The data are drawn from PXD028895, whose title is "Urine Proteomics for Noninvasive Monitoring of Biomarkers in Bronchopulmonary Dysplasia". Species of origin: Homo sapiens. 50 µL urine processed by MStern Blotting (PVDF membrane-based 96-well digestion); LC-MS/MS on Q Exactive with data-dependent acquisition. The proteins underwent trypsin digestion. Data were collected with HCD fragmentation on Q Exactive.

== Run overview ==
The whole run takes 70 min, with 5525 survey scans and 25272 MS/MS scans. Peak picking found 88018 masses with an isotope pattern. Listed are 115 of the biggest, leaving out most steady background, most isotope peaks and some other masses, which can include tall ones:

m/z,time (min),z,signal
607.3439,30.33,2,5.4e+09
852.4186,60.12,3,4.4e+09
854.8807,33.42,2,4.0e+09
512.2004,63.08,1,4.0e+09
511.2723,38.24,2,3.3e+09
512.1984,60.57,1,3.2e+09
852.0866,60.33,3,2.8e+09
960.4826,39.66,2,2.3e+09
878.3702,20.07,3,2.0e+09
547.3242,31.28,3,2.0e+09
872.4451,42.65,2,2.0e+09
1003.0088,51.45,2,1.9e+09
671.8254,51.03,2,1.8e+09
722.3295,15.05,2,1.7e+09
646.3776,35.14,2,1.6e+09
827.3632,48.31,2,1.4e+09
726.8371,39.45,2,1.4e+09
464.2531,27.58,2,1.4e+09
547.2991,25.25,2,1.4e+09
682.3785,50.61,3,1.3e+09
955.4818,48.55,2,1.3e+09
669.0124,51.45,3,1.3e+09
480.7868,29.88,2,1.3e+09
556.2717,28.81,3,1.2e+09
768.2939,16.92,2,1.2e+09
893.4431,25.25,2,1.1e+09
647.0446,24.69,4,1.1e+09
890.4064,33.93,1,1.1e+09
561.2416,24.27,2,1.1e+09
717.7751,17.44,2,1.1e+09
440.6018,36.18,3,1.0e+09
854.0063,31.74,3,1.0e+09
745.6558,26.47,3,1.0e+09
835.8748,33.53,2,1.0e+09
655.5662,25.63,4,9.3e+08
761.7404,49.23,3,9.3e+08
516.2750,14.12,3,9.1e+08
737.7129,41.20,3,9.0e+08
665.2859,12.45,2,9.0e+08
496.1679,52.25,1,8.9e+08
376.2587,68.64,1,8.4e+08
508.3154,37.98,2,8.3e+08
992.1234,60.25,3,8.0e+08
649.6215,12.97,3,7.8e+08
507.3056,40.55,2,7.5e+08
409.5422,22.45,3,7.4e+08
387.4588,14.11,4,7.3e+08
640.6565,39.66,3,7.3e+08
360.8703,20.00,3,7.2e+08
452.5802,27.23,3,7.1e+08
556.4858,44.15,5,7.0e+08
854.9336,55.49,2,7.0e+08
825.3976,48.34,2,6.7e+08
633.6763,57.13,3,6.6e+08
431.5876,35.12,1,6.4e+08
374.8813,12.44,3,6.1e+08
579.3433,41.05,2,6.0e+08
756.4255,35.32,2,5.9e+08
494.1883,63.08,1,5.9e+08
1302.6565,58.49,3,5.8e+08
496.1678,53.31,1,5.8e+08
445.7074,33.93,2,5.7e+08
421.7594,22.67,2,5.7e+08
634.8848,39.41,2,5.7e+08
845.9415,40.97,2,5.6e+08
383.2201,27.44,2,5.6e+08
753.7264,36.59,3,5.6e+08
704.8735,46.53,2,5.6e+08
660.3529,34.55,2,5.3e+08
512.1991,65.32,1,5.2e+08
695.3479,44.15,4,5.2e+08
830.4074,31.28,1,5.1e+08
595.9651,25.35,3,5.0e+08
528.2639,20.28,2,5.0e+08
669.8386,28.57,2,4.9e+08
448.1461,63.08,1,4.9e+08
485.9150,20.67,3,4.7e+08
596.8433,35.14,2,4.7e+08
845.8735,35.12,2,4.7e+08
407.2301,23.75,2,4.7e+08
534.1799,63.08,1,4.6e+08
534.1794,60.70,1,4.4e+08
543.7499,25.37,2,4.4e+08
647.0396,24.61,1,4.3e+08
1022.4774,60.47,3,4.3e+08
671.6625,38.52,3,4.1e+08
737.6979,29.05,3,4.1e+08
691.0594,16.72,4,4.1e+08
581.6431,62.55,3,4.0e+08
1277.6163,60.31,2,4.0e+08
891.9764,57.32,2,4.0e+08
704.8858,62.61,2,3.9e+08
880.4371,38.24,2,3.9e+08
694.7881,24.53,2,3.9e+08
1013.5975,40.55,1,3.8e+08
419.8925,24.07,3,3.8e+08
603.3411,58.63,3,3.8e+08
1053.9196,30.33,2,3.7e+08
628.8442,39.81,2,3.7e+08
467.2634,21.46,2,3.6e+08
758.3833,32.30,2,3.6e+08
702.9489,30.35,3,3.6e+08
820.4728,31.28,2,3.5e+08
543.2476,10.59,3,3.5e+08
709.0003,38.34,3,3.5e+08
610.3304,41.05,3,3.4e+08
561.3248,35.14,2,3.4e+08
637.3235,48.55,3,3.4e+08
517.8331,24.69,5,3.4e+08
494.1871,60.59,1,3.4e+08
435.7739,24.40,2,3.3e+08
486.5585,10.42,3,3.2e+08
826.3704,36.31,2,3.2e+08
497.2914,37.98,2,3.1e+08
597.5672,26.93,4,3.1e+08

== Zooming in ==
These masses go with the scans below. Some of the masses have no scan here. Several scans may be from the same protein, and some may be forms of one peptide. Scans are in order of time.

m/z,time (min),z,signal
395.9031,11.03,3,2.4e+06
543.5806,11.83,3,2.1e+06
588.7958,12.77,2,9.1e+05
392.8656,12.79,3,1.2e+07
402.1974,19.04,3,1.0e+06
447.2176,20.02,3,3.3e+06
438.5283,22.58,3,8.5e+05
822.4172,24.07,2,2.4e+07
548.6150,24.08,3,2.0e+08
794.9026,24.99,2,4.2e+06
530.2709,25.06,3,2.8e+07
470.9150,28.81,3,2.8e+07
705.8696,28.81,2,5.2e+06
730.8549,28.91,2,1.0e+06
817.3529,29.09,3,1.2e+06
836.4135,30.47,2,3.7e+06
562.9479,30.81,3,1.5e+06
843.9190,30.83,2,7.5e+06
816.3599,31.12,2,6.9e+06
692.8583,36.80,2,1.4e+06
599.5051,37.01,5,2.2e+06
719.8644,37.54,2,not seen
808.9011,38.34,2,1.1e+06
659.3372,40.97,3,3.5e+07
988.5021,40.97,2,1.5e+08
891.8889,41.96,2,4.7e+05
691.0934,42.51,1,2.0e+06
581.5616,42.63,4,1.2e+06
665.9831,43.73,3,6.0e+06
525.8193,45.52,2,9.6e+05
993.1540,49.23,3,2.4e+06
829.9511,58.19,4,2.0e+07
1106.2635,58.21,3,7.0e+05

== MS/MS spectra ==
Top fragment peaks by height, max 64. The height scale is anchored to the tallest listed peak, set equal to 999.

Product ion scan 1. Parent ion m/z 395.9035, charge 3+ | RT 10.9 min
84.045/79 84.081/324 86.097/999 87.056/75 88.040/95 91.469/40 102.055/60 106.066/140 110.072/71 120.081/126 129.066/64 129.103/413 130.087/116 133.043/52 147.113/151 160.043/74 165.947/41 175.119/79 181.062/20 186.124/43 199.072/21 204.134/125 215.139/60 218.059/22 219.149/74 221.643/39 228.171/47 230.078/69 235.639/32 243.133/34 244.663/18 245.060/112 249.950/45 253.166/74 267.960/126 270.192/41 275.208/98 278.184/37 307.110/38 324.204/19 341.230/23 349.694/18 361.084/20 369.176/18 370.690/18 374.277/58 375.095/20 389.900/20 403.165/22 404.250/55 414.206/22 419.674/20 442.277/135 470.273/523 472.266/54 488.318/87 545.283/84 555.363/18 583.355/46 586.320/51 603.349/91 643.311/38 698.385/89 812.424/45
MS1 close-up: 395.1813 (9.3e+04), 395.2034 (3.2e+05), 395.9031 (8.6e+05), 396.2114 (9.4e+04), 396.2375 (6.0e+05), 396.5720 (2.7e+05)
Identified fragments: 84.045 Imm-E-H2O | 84.081 Imm-K-NH3 | 86.097 Imm-L/I | 87.056 Imm-N | 88.040 Imm-D | 102.055 Imm-E | 129.103 y1-H2O | 130.087 y1-NH3 | 147.113 y1 | 215.139 int(EI-CO) | 228.171 int(VK) | 230.078 int(DN) | 235.639 b4 2+ | 243.133 int(EI) | 244.663 y4 2+ | 253.166 b2-NH3 | 270.192 b2 | 275.208 y2 | 324.204 b3-NH3 | 341.230 b3 | 349.694 b6 2+ | 374.277 y3 | 389.900 parent-H2O 3+ | 442.277 a4 | 470.273 b4 | 488.318 y4 | 555.363 a5 | 583.355 b5 | 586.320 y5-NH3 | 603.349 y5 | 698.385 b6 | 812.424 b7
Leading candidate: LRAEIDNVKK
Confidence: very high
Lower-ranked matches: -
Protein: Keratin, type II cytoskeletal 5 (KRT5, P13647) (or a close relative), a common contaminant

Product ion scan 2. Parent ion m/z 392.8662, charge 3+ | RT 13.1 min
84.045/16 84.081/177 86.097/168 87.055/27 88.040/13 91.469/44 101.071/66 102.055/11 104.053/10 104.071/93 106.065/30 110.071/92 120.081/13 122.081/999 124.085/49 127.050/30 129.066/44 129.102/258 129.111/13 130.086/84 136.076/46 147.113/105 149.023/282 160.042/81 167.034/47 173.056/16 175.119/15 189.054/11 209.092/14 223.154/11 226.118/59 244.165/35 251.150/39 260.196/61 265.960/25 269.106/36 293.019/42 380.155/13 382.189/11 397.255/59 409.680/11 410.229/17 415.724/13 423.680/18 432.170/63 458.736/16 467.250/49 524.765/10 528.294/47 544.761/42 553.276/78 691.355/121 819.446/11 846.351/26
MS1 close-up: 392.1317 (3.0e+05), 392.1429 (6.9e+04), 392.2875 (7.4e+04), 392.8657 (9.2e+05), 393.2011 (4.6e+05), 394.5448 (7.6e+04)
Identified fragments: 84.081 Imm-K-NH3 | 86.097 Imm-L/I | 87.055 Imm-N | 88.040 Imm-D | 101.071 a2 | 104.053 Imm-M | 110.071 Imm-H | 129.066 b2 | 129.102 y1-H2O | 130.086 y1-NH3 | 136.076 Imm-Y | 147.113 y1 | 260.196 y2 | 382.189 int(MHL) | 397.255 y3 | 410.229 y6 2+ | 432.170 int(YMH) | 458.736 y7-NH3 2+ | 467.250 y7 2+ | 524.765 y8 2+ | 528.294 y4 | 544.761 y9-NH3 2+ | 553.276 y9 2+ | 691.355 y5 | 819.446 y6
Leading candidate: AGDNKYMHLK
Confidence: very high
Lower-ranked matches: -
Protein: Cystatin-A (CSTA, P01040)

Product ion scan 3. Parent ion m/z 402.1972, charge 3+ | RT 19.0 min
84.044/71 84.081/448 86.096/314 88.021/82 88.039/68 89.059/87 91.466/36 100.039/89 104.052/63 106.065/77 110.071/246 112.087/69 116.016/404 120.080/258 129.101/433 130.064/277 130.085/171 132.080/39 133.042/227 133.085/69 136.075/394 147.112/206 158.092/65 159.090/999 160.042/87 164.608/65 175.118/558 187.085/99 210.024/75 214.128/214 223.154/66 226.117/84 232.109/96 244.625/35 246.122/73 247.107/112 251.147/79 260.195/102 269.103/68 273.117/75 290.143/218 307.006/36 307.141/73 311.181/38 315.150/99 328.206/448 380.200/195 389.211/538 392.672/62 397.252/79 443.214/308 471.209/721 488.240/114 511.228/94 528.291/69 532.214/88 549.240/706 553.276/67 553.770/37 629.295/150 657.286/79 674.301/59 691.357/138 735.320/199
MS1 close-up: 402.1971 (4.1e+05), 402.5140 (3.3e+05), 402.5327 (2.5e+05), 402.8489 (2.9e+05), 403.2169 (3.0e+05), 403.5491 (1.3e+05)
Compared with scan 2, the neutral mass is about 27.99 Da heavier. Shared peaks include that scan's y1, y2, y3, y4, y5 and y9 2+.
Identified fragments: 84.081 Imm-K-NH3 | 86.096 Imm-L/I | 88.039 Imm-D | 100.039 b1 | 104.052 Imm-M | 110.071 Imm-H | 129.101 y1-H2O | 130.085 y1-NH3 | 136.075 Imm-Y | 147.112 y1 | 260.195 y2 | 397.252 y3 | 528.291 y4 | 553.276 y9 2+ | 691.357 y5
Leading candidate: (fo)-AGDNKYMHLK
Confidence: moderate
Lower-ranked matches: -
Protein: Cystatin-A (CSTA, P01040), if the peptide is right

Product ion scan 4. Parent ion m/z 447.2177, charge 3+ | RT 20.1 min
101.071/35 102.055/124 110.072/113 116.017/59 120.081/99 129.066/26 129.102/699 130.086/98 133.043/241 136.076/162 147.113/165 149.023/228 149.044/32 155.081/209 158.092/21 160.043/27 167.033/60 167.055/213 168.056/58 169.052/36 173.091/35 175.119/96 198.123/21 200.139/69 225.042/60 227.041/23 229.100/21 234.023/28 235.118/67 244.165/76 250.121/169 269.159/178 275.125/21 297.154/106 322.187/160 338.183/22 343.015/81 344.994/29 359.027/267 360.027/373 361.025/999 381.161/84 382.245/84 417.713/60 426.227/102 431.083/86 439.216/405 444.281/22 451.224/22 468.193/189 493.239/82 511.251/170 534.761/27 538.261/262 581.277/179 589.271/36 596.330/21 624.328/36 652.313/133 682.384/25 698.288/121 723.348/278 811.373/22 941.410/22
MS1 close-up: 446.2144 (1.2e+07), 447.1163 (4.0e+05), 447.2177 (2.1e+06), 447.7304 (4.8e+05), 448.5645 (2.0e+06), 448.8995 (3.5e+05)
Identified fragments: 102.055 a1 | 120.081 Imm-F | 133.043 Imm-C(cam) | 158.092 y1-NH3 | 173.091 a2 | 175.119 y1 | 322.187 y2 | 511.251 b5-H2O | 534.761 y8 2+ | 538.261 y4 | 624.328 b6-H2O | 698.288 y5 | 811.373 y6
Leading candidate: EAAKEIC(cam)SEFR
Confidence: high
Lower-ranked matches: -
Protein: Serine protease inhibitor Kazal-type 5 (SPINK5, Q9NQ38)

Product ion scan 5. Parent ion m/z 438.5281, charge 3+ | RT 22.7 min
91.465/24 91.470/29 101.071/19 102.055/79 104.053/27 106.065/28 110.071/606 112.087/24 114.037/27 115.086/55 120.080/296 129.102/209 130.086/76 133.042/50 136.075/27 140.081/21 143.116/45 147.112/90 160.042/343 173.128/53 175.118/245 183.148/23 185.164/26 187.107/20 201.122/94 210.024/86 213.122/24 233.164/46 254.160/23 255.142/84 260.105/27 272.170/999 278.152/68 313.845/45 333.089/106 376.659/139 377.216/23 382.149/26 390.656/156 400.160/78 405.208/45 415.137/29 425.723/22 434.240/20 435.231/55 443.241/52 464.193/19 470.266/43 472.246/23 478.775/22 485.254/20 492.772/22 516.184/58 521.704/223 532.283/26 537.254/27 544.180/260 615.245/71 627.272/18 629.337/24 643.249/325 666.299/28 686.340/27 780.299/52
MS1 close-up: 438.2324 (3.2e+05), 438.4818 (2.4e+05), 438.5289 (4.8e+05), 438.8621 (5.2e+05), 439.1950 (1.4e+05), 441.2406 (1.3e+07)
Identified fragments: 102.055 Imm-E | 110.071 Imm-H | 112.087 Imm-R-NH3 | 120.080 Imm-F | 175.118 y1 | 254.160 y2-H2O | 255.142 y2-NH3 | 272.170 y2 | 390.656 b6 2+ | 400.160 int(HFD) | 415.137 b3 | 464.193 b7 2+ | 516.184 a4 | 521.704 b8 2+ | 544.180 b4 | 643.249 b5 | 780.299 b6
Leading candidate: C(pyrocam)RDEVHFDPR
Confidence: moderate
Lower-ranked matches: -
Protein: Ephrin type-B receptor 6 (EPHB6, O15197), if the peptide is right

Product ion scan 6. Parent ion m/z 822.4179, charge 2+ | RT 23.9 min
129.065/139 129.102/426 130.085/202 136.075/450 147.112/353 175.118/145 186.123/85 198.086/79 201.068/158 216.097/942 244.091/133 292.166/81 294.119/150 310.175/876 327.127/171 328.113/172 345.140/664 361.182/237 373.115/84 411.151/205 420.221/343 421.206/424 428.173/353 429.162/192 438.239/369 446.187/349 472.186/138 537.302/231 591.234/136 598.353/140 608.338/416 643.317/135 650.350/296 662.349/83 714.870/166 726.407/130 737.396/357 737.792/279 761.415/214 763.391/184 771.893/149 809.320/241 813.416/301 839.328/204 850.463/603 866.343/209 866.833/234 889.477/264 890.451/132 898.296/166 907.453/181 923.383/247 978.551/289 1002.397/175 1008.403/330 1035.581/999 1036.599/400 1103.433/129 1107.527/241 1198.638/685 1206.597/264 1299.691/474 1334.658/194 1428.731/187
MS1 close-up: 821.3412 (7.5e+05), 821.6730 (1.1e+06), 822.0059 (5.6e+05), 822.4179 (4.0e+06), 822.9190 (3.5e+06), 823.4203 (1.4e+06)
Identified fragments: 129.102 y1-H2O | 130.085 y1-NH3 | 136.075 Imm-Y | 147.112 y1 | 186.123 int(GK) | 198.086 b2-H2O | 216.097 b2 | 244.091 int(NE) | 292.166 y2-H2O | 310.175 y2 | 327.127 b3-H2O | 328.113 b3-NH3 | 345.140 b3 | 420.221 y3-H2O | 421.206 y3-NH3 | 428.173 b4-H2O | 429.162 b4-NH3 | 446.187 b4 | 537.302 y4 | 591.234 b5-H2O | 608.338 y5 | 650.350 y11 2+ | 714.870 y12 2+ | 771.893 y13 2+ | 813.416 parent-H2O 2+ | 850.463 y7 | 907.453 b8 | 978.551 y8 | 1035.581 y9 | 1107.527 b10 | 1198.638 y10 | 1206.597 b11 | 1299.691 y11 | 1334.658 b12 | 1428.731 y12
Leading candidate: TNETYGKLEAVQYK
Confidence: very high
Lower-ranked matches: -
Protein: Cystatin-A (CSTA, P01040)

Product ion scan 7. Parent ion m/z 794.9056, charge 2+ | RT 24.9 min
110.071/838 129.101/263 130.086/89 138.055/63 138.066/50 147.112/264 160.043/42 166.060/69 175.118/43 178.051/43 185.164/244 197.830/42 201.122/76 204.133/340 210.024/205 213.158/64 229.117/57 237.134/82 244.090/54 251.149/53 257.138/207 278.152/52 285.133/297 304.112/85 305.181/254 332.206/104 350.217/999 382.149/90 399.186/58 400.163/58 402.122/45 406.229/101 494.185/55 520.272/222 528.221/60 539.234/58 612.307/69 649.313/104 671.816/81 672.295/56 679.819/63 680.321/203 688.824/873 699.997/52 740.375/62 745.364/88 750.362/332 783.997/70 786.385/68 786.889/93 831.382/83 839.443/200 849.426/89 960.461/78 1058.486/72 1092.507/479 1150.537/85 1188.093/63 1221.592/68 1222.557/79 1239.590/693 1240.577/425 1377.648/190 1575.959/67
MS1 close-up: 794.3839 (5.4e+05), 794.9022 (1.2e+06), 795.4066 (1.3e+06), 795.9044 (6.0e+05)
Identified fragments: 110.071 Imm-H | 129.101 y1-H2O | 130.086 y1-NH3 | 147.112 y1 | 185.164 a2 | 201.122 int(VT) | 204.133 y2 | 213.158 b2 | 244.090 int(DQ) | 251.149 int(LH) | 257.138 int(HF-CO) | 285.133 int(HF) | 305.181 y3 | 332.206 b3-H2O | 350.217 b3 | 400.163 int(HFD) | 406.229 y4 | 520.272 y5 | 528.221 int(HFDQ) | 612.307 b5 | 649.313 y6 | 679.819 y12-H2O 2+ | 680.321 y12-NH3 2+ | 688.824 y12 2+ | 740.375 b6 | 745.364 y13 2+ | 750.362 y7 | 786.385 parent-NH3 2+ | 786.889 parent-NH3 2+ isotope | 839.443 b7 | 849.426 y8 | 960.461 y9-NH3 | 1092.507 y10 | 1222.557 y11-NH3 | 1239.590 y11
Leading candidate: VLHFDQVTENTTGK
Confidence: very high
Lower-ranked matches: -
Protein: Serpin B3 (SERPINB3, P29508)

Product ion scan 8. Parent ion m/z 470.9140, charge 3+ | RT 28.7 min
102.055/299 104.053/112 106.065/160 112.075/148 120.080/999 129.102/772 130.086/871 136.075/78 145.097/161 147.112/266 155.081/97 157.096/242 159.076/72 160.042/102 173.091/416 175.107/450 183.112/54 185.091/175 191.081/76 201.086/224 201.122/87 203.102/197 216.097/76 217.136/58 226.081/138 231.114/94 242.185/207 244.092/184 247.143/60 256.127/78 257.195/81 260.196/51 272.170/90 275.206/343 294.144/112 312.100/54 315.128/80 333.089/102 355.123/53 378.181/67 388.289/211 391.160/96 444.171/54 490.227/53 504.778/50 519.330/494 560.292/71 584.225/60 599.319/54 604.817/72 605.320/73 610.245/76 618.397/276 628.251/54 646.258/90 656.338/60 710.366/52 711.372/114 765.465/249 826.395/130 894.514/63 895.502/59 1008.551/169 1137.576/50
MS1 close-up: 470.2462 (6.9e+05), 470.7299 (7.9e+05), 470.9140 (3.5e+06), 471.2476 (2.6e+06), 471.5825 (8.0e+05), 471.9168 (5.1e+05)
Identified fragments: 102.055 Imm-E | 104.053 Imm-M | 120.080 Imm-F | 129.102 y1-H2O | 130.086 y1-NH3 | 145.097 int(TA-CO) | 147.112 y1 | 155.081 int(TA-H2O) | 173.091 int(TA) | 175.107 a2 | 185.091 b2-H2O | 201.086 int(AE) | 203.102 b2 | 216.097 int(EN-CO) | 226.081 int(EN-H2O) | 231.114 int(VM) | 242.185 int(LK) | 244.092 int(EN) | 247.143 int(FV) | 256.127 b3-H2O | 257.195 y2-H2O | 275.206 y2 | 315.128 int(AEN) | 378.181 int(FVM) | 388.289 y3 | 391.160 int(NEF) | 444.171 int(AENE) | 490.227 int(NEFV) | 504.778 y8 2+ | 519.330 y4 | 560.292 y9-H2O 2+ | 604.817 y10 2+ | 605.320 y10 2+ isotope | 618.397 y5 | 628.251 b6-H2O | 646.258 b6 | 765.465 y6 | 894.514 y7 | 1008.551 y8
Leading candidate: TTAENEFVMLKK
Confidence: very high
Lower-ranked matches: -
Protein: Keratin, type II cytoskeletal 5 (KRT5, P13647) (or a close relative), a common contaminant

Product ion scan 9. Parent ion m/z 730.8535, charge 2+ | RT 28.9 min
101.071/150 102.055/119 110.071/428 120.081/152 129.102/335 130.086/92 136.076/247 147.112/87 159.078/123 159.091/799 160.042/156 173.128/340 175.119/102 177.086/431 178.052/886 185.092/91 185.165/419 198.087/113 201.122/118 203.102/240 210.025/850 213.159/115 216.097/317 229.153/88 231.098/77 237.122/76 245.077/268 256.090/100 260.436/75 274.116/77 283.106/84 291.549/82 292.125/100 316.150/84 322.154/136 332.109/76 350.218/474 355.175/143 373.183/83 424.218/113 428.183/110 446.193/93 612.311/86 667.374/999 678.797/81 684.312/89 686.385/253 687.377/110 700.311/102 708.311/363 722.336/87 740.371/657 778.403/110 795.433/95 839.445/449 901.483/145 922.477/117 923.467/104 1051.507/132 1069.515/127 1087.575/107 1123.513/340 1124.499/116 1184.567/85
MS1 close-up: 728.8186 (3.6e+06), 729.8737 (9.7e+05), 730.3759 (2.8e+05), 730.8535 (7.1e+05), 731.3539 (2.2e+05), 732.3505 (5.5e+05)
Relative to scan 7, this peptide measures about 128.10 Da lighter. The peaks in common include that scan's b2, b3, b5, b6 and b7.
Identified fragments: 101.071 Imm-Q | 102.055 Imm-E | 110.071 Imm-H | 120.081 Imm-F | 159.078 y2-H2O | 177.086 y2 | 185.165 a2 | 213.159 b2 | 350.218 b3 | 612.311 b5 | 722.336 parent-NH3 2+ | 740.371 b6 | 839.445 b7 | 922.477 b8-H2O | 923.467 b8-NH3
Leading candidate: VLHFDQVTENTTG
Confidence: very high
Lower-ranked matches: -
Protein: Serpin B3 (SERPINB3, P29508)

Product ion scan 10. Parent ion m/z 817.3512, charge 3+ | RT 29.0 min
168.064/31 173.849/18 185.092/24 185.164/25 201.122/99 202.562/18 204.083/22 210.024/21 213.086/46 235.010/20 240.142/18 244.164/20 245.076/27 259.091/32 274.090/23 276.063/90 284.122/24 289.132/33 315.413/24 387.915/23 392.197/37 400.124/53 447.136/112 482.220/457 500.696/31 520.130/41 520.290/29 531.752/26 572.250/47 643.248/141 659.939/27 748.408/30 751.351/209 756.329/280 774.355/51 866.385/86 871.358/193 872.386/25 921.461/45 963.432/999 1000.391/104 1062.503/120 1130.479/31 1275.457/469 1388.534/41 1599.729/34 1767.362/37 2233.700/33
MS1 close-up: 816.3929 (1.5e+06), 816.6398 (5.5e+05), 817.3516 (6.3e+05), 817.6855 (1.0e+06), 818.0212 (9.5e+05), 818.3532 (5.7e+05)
Identified fragments: 185.092 int(PD-CO) | 213.086 int(PD) | 245.076 int(DE) | 276.063 int(C(cam)D) | 284.122 int(PDA) | 289.132 int(C(cam)K) | 392.197 y4 | 400.124 b3 | 482.220 y9 2+ | 500.696 b8 2+ | 520.130 int(DEC(cam)D) | 520.290 y5 | 531.752 y10 2+ | 572.250 int(PDAC(cam)K) | 643.248 b5 | 751.351 y7 | 756.329 b6 | 866.385 y8 | 871.358 b7 | 963.432 y9 | 1000.391 b8 | 1062.503 y10 | 1275.457 b10 | 1388.534 b11
Leading candidate: (pyro)-QQC(cam)KDIDEC(cam)DIVPDAC(cam)KGGMK
Confidence: very high
Lower-ranked matches: -
Protein: EGF-containing fibulin-like extracellular matrix protein 1 (EFEMP1, Q12805)

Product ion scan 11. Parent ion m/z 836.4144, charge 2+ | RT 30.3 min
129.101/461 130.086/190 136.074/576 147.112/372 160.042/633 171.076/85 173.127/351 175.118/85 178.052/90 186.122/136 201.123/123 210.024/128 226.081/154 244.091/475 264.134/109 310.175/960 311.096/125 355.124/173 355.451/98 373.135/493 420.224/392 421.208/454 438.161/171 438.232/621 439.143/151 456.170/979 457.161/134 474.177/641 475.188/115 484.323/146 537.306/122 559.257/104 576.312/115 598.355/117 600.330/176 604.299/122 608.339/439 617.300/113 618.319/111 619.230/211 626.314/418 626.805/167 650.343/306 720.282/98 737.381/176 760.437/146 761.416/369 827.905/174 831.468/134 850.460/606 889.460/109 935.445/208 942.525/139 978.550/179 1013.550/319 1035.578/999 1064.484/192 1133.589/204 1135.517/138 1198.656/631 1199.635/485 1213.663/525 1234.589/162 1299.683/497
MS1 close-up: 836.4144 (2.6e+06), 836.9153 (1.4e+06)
Compared with scan 6, the neutral mass is about 27.99 Da heavier. Shared peaks include that scan's y4, y5, y7, y8, y9, y10, y11 and y11 2+. Moved by the same mass: scan 6's b2 to 244.091, b3 to 373.135, b4 to 474.177, b8 to 935.445, b10 to 1135.517.
Identified fragments: 129.101 y1-H2O | 130.086 y1-NH3 | 136.074 Imm-Y | 147.112 y1 | 186.122 int(GK) | 226.081 b2-H2O | 244.091 b2 | 310.175 y2 | 355.124 b3-H2O | 373.135 b3 | 420.224 y3-H2O | 421.208 y3-NH3 | 438.232 y3 | 456.170 b4-H2O | 457.161 b4-NH3 | 474.177 b4 | 537.306 y4 | 559.257 b10-H2O 2+ | 608.339 y5 | 619.230 b5-H2O | 650.343 y11 2+ | 737.381 y6 | 827.905 parent-NH3 2+ | 850.460 y7 | 935.445 b8 | 978.550 y8 | 1035.578 y9 | 1064.484 b9 | 1135.517 b10 | 1198.656 y10 | 1234.589 b11 | 1299.683 y11
Leading candidate: (fo)-TNETYGKLEAVQYK
Confidence: high
Lower-ranked matches: -
Protein: Cystatin-A (CSTA, P01040)

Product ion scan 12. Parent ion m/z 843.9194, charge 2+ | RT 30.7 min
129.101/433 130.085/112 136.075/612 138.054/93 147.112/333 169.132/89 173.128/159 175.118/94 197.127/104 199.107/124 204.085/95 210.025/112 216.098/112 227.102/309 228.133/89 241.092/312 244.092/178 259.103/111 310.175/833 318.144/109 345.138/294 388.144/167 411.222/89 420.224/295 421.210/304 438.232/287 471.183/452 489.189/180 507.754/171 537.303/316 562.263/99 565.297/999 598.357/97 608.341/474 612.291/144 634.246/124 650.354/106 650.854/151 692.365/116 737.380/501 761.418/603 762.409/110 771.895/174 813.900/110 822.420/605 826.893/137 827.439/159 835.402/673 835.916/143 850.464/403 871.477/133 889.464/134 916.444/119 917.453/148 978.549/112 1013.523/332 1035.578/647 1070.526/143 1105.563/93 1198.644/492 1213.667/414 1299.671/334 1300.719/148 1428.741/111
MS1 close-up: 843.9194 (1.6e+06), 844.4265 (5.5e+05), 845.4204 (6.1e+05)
Against scan 6, this peptide measures about 43.00 Da heavier. The peaks in common include that scan's y7, y8, y9, y10, y11, y11 2+, y12 and y13 2+. Shifted by that mass: that scan's b2 to 259.103, b3 to 388.144, b4 to 489.189.
Identified fragments: 129.101 y1-H2O | 130.085 y1-NH3 | 136.075 Imm-Y | 147.112 y1 | 216.098 int(NE-CO) | 228.133 int(VQ) | 241.092 b2-H2O | 244.092 int(NE) | 259.103 b2 | 310.175 y2 | 345.138 int(NET) | 388.144 b3 | 420.224 y3-H2O | 421.210 y3-NH3 | 438.232 y3 | 471.183 b4-H2O | 489.189 b4 | 537.303 y4 | 608.341 y5 | 634.246 b5-H2O | 650.354 y11 2+ | 650.854 y11 2+ isotope | 737.380 y6 | 771.895 y13 2+ | 835.402 parent-NH3 2+ | 850.464 y7 | 978.549 y8 | 1035.578 y9 | 1198.644 y10 | 1299.671 y11 | 1428.741 y12
Leading candidate: (carb)-TNETYGKLEAVQYK
Confidence: high
Lower-ranked matches: -
Protein: Cystatin-A (CSTA, P01040)

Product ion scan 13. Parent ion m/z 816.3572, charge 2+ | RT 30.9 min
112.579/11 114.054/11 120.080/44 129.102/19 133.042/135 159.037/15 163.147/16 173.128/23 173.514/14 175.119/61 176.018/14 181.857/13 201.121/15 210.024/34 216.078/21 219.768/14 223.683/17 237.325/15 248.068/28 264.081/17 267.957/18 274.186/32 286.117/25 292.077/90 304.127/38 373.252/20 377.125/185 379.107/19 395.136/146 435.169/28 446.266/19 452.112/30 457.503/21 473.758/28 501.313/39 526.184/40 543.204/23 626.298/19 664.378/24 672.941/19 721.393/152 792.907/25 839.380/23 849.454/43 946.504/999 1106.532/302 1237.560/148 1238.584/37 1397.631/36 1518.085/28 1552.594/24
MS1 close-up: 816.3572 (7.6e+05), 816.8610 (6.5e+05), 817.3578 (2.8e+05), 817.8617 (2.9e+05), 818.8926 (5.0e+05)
Identified fragments: 120.080 Imm-F | 133.042 Imm-C(cam) | 175.119 y1 | 248.068 int(SC(cam)) | 264.081 int(C(cam)M-CO) | 274.186 y2 | 292.077 int(C(cam)M) | 373.252 y3 | 377.125 b3-H2O | 379.107 int(SC(cam)M) | 395.136 b3 | 473.758 y8 2+ | 501.313 y4 | 526.184 b4 | 664.378 y5 | 721.393 y6 | 849.454 y7 | 946.504 y8 | 1106.532 y9 | 1237.560 y10 | 1397.631 y11
Leading candidate: FSC(cam)MC(cam)PQGYQVVR
Confidence: very high
Lower-ranked matches: -
Protein: EGF-containing fibulin-like extracellular matrix protein 1 (EFEMP1, Q12805)

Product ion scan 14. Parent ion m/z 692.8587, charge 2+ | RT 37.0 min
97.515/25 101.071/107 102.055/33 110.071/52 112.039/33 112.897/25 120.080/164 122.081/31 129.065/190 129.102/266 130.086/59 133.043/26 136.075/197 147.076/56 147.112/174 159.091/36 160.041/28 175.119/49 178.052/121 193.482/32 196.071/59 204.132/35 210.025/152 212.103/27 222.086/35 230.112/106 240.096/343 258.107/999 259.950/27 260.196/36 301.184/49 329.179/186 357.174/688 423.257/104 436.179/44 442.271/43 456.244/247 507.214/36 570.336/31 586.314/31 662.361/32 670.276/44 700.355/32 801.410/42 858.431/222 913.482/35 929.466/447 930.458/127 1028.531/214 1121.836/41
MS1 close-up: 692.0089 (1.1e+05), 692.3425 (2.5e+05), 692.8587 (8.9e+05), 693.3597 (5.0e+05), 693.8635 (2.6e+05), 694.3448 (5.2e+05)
Identified fragments: 101.071 Imm-Q | 102.055 a1 | 129.065 int(AG) | 129.102 y1-H2O | 130.086 y1-NH3 | 136.075 Imm-Y | 147.112 y1 | 230.112 a2 | 240.096 b2-H2O | 258.107 b2 | 260.196 y2 | 329.179 a3 | 357.174 b3 | 423.257 y3 | 436.179 int(GTNY) | 456.244 b4 | 586.314 y4 | 700.355 y5 | 801.410 y6 | 858.431 y7 | 929.466 y8 | 1028.531 y9
Leading candidate: (fo)-TQVVAGTNYYIK
Confidence: high
Lower-ranked matches: -
Protein: Cystatin-A (CSTA, P01040)

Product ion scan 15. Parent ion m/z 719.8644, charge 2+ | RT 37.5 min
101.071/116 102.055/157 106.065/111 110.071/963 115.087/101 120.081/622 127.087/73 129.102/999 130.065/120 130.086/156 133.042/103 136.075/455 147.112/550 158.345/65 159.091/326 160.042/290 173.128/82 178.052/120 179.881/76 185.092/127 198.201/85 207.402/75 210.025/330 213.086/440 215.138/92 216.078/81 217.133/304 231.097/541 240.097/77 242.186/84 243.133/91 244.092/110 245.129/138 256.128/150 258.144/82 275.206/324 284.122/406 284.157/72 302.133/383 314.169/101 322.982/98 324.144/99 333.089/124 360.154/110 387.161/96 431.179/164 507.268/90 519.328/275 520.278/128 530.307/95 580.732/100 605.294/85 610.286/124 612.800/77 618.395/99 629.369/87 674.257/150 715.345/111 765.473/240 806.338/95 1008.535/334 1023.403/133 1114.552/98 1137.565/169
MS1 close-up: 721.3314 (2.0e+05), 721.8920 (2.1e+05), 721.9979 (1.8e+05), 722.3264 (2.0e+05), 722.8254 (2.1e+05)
Relative to scan 8, this peptide measures about 27.99 Da heavier. Recurring here: scan 8's y1, y2, y4, y5, y6 and y8. Shifted by that mass: that scan's b2 to 231.097, b6 to 674.257.
Identified fragments: 102.055 a1 | 120.081 Imm-F | 129.102 y1-H2O | 130.086 y1-NH3 | 147.112 y1 | 213.086 b2-H2O | 231.097 b2 | 275.206 y2 | 284.122 b3-H2O | 302.133 b3 | 431.179 b4 | 519.328 y4 | 618.395 y5 | 674.257 b6 | 765.473 y6 | 1008.535 y8
Leading candidate: (fo)-TTAENEFVMLKK
Confidence: high
Lower-ranked matches: -
Protein: Keratin, type II cytoskeletal 5 (KRT5, P13647) (or a close relative), a common contaminant

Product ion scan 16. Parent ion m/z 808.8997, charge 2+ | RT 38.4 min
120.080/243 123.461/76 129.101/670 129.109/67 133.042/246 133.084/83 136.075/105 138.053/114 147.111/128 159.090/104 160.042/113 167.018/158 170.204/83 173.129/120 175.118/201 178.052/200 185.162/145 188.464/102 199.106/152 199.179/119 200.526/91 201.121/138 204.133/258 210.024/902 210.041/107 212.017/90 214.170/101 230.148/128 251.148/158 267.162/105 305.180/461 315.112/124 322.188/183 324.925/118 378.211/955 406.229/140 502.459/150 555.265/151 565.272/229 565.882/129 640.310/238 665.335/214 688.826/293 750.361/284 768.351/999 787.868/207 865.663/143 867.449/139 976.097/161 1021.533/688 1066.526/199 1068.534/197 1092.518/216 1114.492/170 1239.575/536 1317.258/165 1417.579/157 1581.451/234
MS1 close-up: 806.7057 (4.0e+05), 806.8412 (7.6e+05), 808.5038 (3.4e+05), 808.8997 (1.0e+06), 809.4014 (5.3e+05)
Relative to scan 7, this peptide measures about 27.99 Da heavier. Recurring here: scan 7's y1, y2, y3, y4, y7, y10, y11 and y12 2+. Shifted by that mass: scan 7's b3 to 378.211, b5 to 640.310, b7 to 867.449.
Identified fragments: 120.080 Imm-F | 129.101 y1-H2O | 147.111 y1 | 204.133 y2 | 305.180 y3 | 378.211 b3 | 406.229 y4 | 640.310 b5 | 688.826 y12 2+ | 750.361 y7 | 867.449 b7 | 1092.518 y10 | 1239.575 y11
Leading candidate: (fo)-VLHFDQVTENTTGK
Confidence: high
Lower-ranked matches: -
Protein: Serpin B3 (SERPINB3, P29508)

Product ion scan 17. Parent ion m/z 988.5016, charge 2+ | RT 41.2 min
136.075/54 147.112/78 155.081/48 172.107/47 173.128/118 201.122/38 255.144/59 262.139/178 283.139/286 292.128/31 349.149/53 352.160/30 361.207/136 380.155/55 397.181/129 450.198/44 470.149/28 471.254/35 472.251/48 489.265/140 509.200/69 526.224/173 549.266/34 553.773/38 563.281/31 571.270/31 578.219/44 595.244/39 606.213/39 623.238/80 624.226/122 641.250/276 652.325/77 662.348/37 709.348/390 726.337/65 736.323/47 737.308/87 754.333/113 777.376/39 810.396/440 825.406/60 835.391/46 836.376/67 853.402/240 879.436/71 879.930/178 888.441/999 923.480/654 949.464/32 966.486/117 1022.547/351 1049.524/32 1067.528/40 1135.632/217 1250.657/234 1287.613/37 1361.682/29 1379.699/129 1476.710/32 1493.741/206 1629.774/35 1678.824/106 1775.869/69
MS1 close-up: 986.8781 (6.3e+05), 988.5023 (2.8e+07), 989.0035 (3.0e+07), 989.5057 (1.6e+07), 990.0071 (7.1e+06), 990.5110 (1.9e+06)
Identified fragments: 136.075 Imm-Y | 147.112 y1 | 155.081 int(PG) | 173.128 a2 | 201.122 b2 | 262.139 y2 | 283.139 int(PGQ) | 292.128 int(YQ) | 349.149 int(GYQ) | 361.207 y3 | 397.181 int(PGQN) | 450.198 int(TGYQ) | 471.254 y4-H2O | 489.265 y4 | 526.224 int(PGQNE) | 641.250 int(PGQNED) | 652.325 y5 | 709.348 y6 | 726.337 b7 | 810.396 y7 | 879.436 y16-H2O 2+ | 879.930 y16-NH3 2+ | 888.441 y16 2+ | 923.480 y8 | 1022.547 y9 | 1135.632 y10 | 1250.657 y11 | 1361.682 y12-H2O | 1379.699 y12 | 1476.710 y13-NH3 | 1493.741 y13 | 1678.824 y15 | 1775.869 y16
Leading candidate: SLPGQNEDLVLTGYQVDK
Confidence: very high
Lower-ranked matches: -
Protein: Cystatin-A (CSTA, P01040)

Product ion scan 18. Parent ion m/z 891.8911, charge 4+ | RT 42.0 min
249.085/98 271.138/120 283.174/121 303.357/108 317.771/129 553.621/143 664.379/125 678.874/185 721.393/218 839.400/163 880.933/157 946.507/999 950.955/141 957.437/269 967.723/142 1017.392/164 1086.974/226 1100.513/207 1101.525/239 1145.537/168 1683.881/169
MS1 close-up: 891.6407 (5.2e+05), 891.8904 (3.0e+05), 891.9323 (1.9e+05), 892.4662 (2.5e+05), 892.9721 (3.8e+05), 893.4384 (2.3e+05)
Identified fragments: 664.379 y5 | 721.393 y6 | 946.507 y8 | 1086.974 y18 2+
Leading candidate: TSSYLC(cam)QYQC(cam)VNEP(ox)GKFSC(cam)MC(cam)PQGYQVVR selected as M+2
Confidence: low
Lower-ranked matches: TSSYLC(cam)QYQC(cam)VNEPGKFSC(cam)M(ox)C(cam)PQGYQVVR selected as M+2, very low
Protein: EGF-containing fibulin-like extracellular matrix protein 1 (EFEMP1, Q12805), if the peptide is right

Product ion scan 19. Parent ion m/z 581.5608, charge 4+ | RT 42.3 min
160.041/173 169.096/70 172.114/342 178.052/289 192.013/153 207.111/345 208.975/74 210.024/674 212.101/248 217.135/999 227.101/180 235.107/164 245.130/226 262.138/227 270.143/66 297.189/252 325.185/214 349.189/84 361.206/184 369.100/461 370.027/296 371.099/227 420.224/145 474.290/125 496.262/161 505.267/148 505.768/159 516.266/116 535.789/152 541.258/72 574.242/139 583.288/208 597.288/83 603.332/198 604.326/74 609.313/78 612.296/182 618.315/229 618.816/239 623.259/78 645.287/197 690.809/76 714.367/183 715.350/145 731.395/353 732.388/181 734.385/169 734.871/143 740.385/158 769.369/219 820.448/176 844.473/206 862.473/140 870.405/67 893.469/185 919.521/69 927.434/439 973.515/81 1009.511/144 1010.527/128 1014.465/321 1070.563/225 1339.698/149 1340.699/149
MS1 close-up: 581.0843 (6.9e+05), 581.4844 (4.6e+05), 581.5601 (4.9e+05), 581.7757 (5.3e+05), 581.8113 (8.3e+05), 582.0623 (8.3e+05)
Identified fragments: 212.101 int(PGG) | 217.135 a2 | 245.130 b2 | 262.138 y2 | 270.143 int(PAT) | 297.189 int(AKP) | 325.185 int(IPGG) | 361.206 y3 | 474.290 y4 | 496.262 y19 4+ | 535.789 y9 2+ | 541.258 int(PGGLSE) | 597.288 int(PEIQE) | 603.332 y5 | 618.315 b13-H2O 2+ | 618.816 b13-NH3 2+ | 714.367 y6-NH3 | 731.395 y6 | 740.385 b15 2+ | 844.473 y7 | 973.515 y8 | 1070.563 y9 | 1339.698 y12 | 1340.699 y12 isotope
Leading candidate: MIPGGLSEAKPATPEIQEIVDK
Confidence: high
Lower-ranked matches: -
Protein: Cystatin-A (CSTA, P01040)

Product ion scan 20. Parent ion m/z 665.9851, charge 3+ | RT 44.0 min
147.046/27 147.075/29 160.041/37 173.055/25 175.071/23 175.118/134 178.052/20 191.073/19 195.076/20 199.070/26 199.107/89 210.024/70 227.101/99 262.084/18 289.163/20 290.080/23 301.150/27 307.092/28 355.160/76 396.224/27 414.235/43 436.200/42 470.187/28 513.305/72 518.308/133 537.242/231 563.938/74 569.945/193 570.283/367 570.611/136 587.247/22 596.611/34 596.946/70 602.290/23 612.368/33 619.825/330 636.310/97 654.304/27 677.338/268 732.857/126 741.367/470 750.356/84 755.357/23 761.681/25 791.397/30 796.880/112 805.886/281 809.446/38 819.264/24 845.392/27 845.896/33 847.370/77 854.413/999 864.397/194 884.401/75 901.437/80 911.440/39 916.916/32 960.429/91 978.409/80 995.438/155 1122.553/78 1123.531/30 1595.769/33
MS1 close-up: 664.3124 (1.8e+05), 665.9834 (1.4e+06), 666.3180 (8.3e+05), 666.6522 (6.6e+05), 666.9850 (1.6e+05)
Identified fragments: 147.075 a2 | 175.071 b2 | 175.118 y1 | 199.107 int(PE-CO) | 227.101 int(PE) | 355.160 int(PEQ) | 470.187 int(PEQD) | 518.308 y4 | 569.945 y14 3+ | 570.283 y14 3+ isotope | 619.825 y10 2+ | 677.338 y11 2+ | 732.857 y12-NH3 2+ | 741.367 y12 2+ | 796.880 y13-H2O 2+ | 805.886 y13 2+ | 845.896 y14-NH3 2+ | 854.413 y14 2+ | 911.440 y15 2+ | 1122.553 y9-NH3
Leading candidate: SSNPEQDVC(cam)SAFRPFVR
Confidence: very high
Lower-ranked matches: -
Protein: Serine protease inhibitor Kazal-type 5 (SPINK5, Q9NQ38)
Apparently also in the isolation window: DGKLVVEC(cam)VMNNVTC(cam)TR, charge 3, m/z 665.65; its peaks: 173.055 b2 | 301.150 b3 | 414.235 b4 | 513.305 b5 | 537.242 y4 | 612.368 b6 | 636.310 y5 | 750.356 y6 | 864.397 y7 | 901.437 b8 | 995.438 y8

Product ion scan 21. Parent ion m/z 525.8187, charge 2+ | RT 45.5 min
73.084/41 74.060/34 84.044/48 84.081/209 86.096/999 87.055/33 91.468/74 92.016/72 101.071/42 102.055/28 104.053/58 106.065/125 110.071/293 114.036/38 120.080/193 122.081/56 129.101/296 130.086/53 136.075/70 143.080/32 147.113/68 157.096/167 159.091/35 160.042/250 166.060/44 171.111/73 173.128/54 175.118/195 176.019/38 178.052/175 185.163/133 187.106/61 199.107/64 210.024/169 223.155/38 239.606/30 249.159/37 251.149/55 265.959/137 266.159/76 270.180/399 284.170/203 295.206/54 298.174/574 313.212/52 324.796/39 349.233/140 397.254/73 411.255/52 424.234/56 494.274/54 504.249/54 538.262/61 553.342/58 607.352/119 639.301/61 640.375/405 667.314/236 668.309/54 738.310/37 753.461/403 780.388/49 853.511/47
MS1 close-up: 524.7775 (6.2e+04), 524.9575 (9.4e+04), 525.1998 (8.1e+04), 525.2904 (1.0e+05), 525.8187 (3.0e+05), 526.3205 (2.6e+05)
Identified fragments: 84.081 Imm-K-NH3 | 86.096 Imm-L/I | 110.071 Imm-H | 129.101 y1-H2O | 130.086 y1-NH3 | 147.113 y1 | 157.096 int(GV) | 171.111 a2 | 199.107 b2 | 223.155 int(LH-CO) | 251.149 int(LH) | 266.159 y2-H2O | 270.180 a3 | 284.170 y2 | 298.174 b3 | 397.254 y3 | 411.255 b4 | 553.342 y5 | 640.375 y6 | 753.461 y7
Leading candidate: (fo)-GLVLSGVLHK
Confidence: high
Lower-ranked matches: -
Protein: Serpin B3 (SERPINB3, P29508)

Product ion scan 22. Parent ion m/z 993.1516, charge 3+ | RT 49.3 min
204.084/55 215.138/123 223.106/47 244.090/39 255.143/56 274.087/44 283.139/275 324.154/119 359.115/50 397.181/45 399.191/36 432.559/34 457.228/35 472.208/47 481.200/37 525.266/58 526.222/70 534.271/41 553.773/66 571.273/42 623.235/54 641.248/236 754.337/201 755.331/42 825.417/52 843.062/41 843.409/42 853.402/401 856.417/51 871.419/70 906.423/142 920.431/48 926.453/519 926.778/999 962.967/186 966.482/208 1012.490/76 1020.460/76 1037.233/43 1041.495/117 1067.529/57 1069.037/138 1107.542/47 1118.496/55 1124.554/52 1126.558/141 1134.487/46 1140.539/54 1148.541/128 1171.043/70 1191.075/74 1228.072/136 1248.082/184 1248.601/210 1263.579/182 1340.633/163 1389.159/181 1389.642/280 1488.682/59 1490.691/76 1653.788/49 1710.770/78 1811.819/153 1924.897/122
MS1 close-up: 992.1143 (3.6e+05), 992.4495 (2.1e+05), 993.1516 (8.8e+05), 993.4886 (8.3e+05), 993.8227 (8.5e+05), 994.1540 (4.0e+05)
Identified fragments: 223.106 y2 | 283.139 int(PGQ) | 324.154 y3 | 359.115 int(NED) | 397.181 int(PGQN) | 457.228 int(EDLV) | 526.222 int(PGQNE) | 641.248 int(PGQNED) | 906.423 y8 | 962.967 y17 2+ | 1012.490 y18 2+ | 1020.460 y9 | 1069.037 y19 2+ | 1126.558 y20 2+ | 1140.539 b21-NH3 2+ | 1148.541 y10 | 1191.075 y21 2+ | 1248.082 y22 2+ | 1263.579 y11 | 1340.633 y24 2+ | 1389.159 y25 2+ | 1490.691 y13 | 1653.788 y14 | 1710.770 y15 | 1811.819 y16 | 1924.897 y17
Leading candidate: SLPGQNEDLVLTGYQVDKNKD(-h2o)DELTGF
Confidence: very low
Lower-ranked matches: SLPGQNEDLVLTGYQVDKNKDD(-h2o)ELTGF, very low; SLPGQNEDLVLTGYQVDKNKDDE(-h2o)LTGF, very low
Protein: Cystatin-A (CSTA, P01040), if the peptide is right

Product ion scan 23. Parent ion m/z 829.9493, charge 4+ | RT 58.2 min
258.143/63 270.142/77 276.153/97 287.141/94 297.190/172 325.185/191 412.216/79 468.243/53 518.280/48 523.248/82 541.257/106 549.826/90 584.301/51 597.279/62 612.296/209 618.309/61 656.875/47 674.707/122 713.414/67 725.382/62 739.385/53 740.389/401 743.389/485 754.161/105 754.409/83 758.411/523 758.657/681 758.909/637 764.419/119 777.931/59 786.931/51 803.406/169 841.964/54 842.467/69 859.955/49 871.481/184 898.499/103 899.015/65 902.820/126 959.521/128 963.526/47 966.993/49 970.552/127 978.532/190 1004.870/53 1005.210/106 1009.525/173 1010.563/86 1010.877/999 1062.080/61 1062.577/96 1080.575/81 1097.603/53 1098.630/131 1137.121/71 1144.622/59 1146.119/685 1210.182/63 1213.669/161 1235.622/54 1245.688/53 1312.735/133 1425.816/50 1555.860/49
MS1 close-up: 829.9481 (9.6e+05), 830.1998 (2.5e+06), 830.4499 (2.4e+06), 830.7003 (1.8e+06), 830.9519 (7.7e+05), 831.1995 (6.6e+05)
Identified fragments: 258.143 y2-H2O | 270.142 int(PAT) | 276.153 y2 | 287.141 b2 | 297.190 int(AKP) | 325.185 int(IPGG) | 412.216 int(PGGLS) | 468.243 int(PEIQ) | 518.280 y4 | 541.257 int(PGGLSE) | 549.826 y9 2+ | 656.875 y11 2+ | 674.707 y17 3+ | 713.414 y12 2+ | 725.382 y6-H2O | 743.389 y6 | 758.411 y28 4+ | 758.657 y28 4+ isotope | 758.909 y28 4+ 2nd isotope | 764.419 y20 3+ | 777.931 y13 2+ | 841.964 y14 2+ | 842.467 y14 2+ isotope | 871.481 y7 | 898.499 y15 2+ | 902.820 y24 3+ | 959.521 y26 3+ | 970.552 y8 | 978.532 y27 3+ | 1010.877 y28 3+ | 1062.080 y18 2+ | 1062.577 y18 2+ isotope | 1097.603 y19 2+ | 1098.630 y9 | 1137.121 y20-H2O 2+ | 1146.119 y20 2+ | 1210.182 y21 2+ | 1213.669 y10 | 1245.688 y22 2+ | 1312.735 y11 | 1425.816 y12
Leading candidate: (ac)-MIPGGLSEAKPATPEIQEIVDKVKPQLEEK
Confidence: very high
Lower-ranked matches: -
Protein: Cystatin-A (CSTA, P01040)

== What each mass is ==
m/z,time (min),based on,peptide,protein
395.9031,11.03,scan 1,LRAEIDNVKK,"KRT5 (or a close relative), a contaminant"
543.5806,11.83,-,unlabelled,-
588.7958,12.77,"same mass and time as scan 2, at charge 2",AGDNKYMHLK,CSTA
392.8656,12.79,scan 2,AGDNKYMHLK,CSTA
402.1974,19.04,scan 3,(fo)-AGDNKYMHLK (uncertain),"CSTA, if the peptide is right"
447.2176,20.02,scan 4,EAAKEIC(cam)SEFR,SPINK5
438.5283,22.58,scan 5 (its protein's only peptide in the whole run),C(pyrocam)RDEVHFDPR (uncertain),"EPHB6, if the peptide is right (rests on one peptide)"
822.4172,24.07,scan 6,TNETYGKLEAVQYK,CSTA
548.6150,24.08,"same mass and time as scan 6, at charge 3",TNETYGKLEAVQYK,CSTA
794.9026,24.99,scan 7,VLHFDQVTENTTGK,SERPINB3
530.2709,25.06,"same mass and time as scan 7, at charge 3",VLHFDQVTENTTGK,SERPINB3
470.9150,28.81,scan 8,TTAENEFVMLKK,"KRT5 (or a close relative), a contaminant"
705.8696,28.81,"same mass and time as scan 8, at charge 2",TTAENEFVMLKK,"KRT5 (or a close relative), a contaminant"
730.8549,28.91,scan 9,VLHFDQVTENTTG,SERPINB3
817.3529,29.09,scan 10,(pyro)-QQC(cam)KDIDEC(cam)DIVPDAC(cam)KGGMK,EFEMP1
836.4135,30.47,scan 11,(fo)-TNETYGKLEAVQYK,CSTA
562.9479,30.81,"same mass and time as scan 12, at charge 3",(carb)-TNETYGKLEAVQYK,CSTA
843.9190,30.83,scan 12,(carb)-TNETYGKLEAVQYK,CSTA
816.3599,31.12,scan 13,FSC(cam)MC(cam)PQGYQVVR,EFEMP1
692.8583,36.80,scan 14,(fo)-TQVVAGTNYYIK,CSTA
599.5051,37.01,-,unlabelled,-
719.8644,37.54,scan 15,(fo)-TTAENEFVMLKK,"KRT5 (or a close relative), a contaminant"
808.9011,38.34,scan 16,(fo)-VLHFDQVTENTTGK,SERPINB3
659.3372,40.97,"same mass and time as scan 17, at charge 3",SLPGQNEDLVLTGYQVDK,CSTA
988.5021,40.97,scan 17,SLPGQNEDLVLTGYQVDK,CSTA
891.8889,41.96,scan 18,TSSYLC(cam)QYQC(cam)VNEP(ox)GKFSC(cam)MC(cam)PQGYQVVR selected as M+2 (only a guess),"EFEMP1, if the peptide is right"
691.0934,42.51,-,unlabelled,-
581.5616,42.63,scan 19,MIPGGLSEAKPATPEIQEIVDK,CSTA
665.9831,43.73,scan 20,SSNPEQDVC(cam)SAFRPFVR,SPINK5
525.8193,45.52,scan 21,(fo)-GLVLSGVLHK,SERPINB3
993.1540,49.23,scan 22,SLPGQNEDLVLTGYQVDKNKD(-h2o)DELTGF (only a guess),"CSTA, if the peptide is right"
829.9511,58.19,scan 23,(ac)-MIPGGLSEAKPATPEIQEIVDKVKPQLEEK,CSTA
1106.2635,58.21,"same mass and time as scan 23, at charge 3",(ac)-MIPGGLSEAKPATPEIQEIVDKVKPQLEEK,CSTA

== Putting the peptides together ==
- Scans 1, 8 and 15: 2 peptides of Keratin, type II cytoskeletal 5 (KRT5, P13647), a common contaminant. These scans cover residues 266-277 and 396-405 of its 590 residues.
- Scans 2, 6, 11, 12, 14, 17, 19 and 23: 6 peptides of Cystatin-A (CSTA, P01040). These scans cover residues 1-56, 59-68 and 72-89 of its 98 residues. Scans 3 and 22 may belong here too.
- Scans 4 and 20: 2 peptides of Serine protease inhibitor Kazal-type 5 (SPINK5, Q9NQ38). These scans cover residues 153-169 and 490-500 of its 1064 residues.
- Scans 7, 9, 16 and 21: 3 peptides of Serpin B3 (SERPINB3, P29508). These scans cover residues 56-69 and 322-331 of its 390 residues.
- Scans 10 and 13: 2 peptides of EGF-containing fibulin-like extracellular matrix protein 1 (EFEMP1, Q12805). These scans cover residues 40-60 and 316-328 of its 493 residues. Scan 18 may belong here too.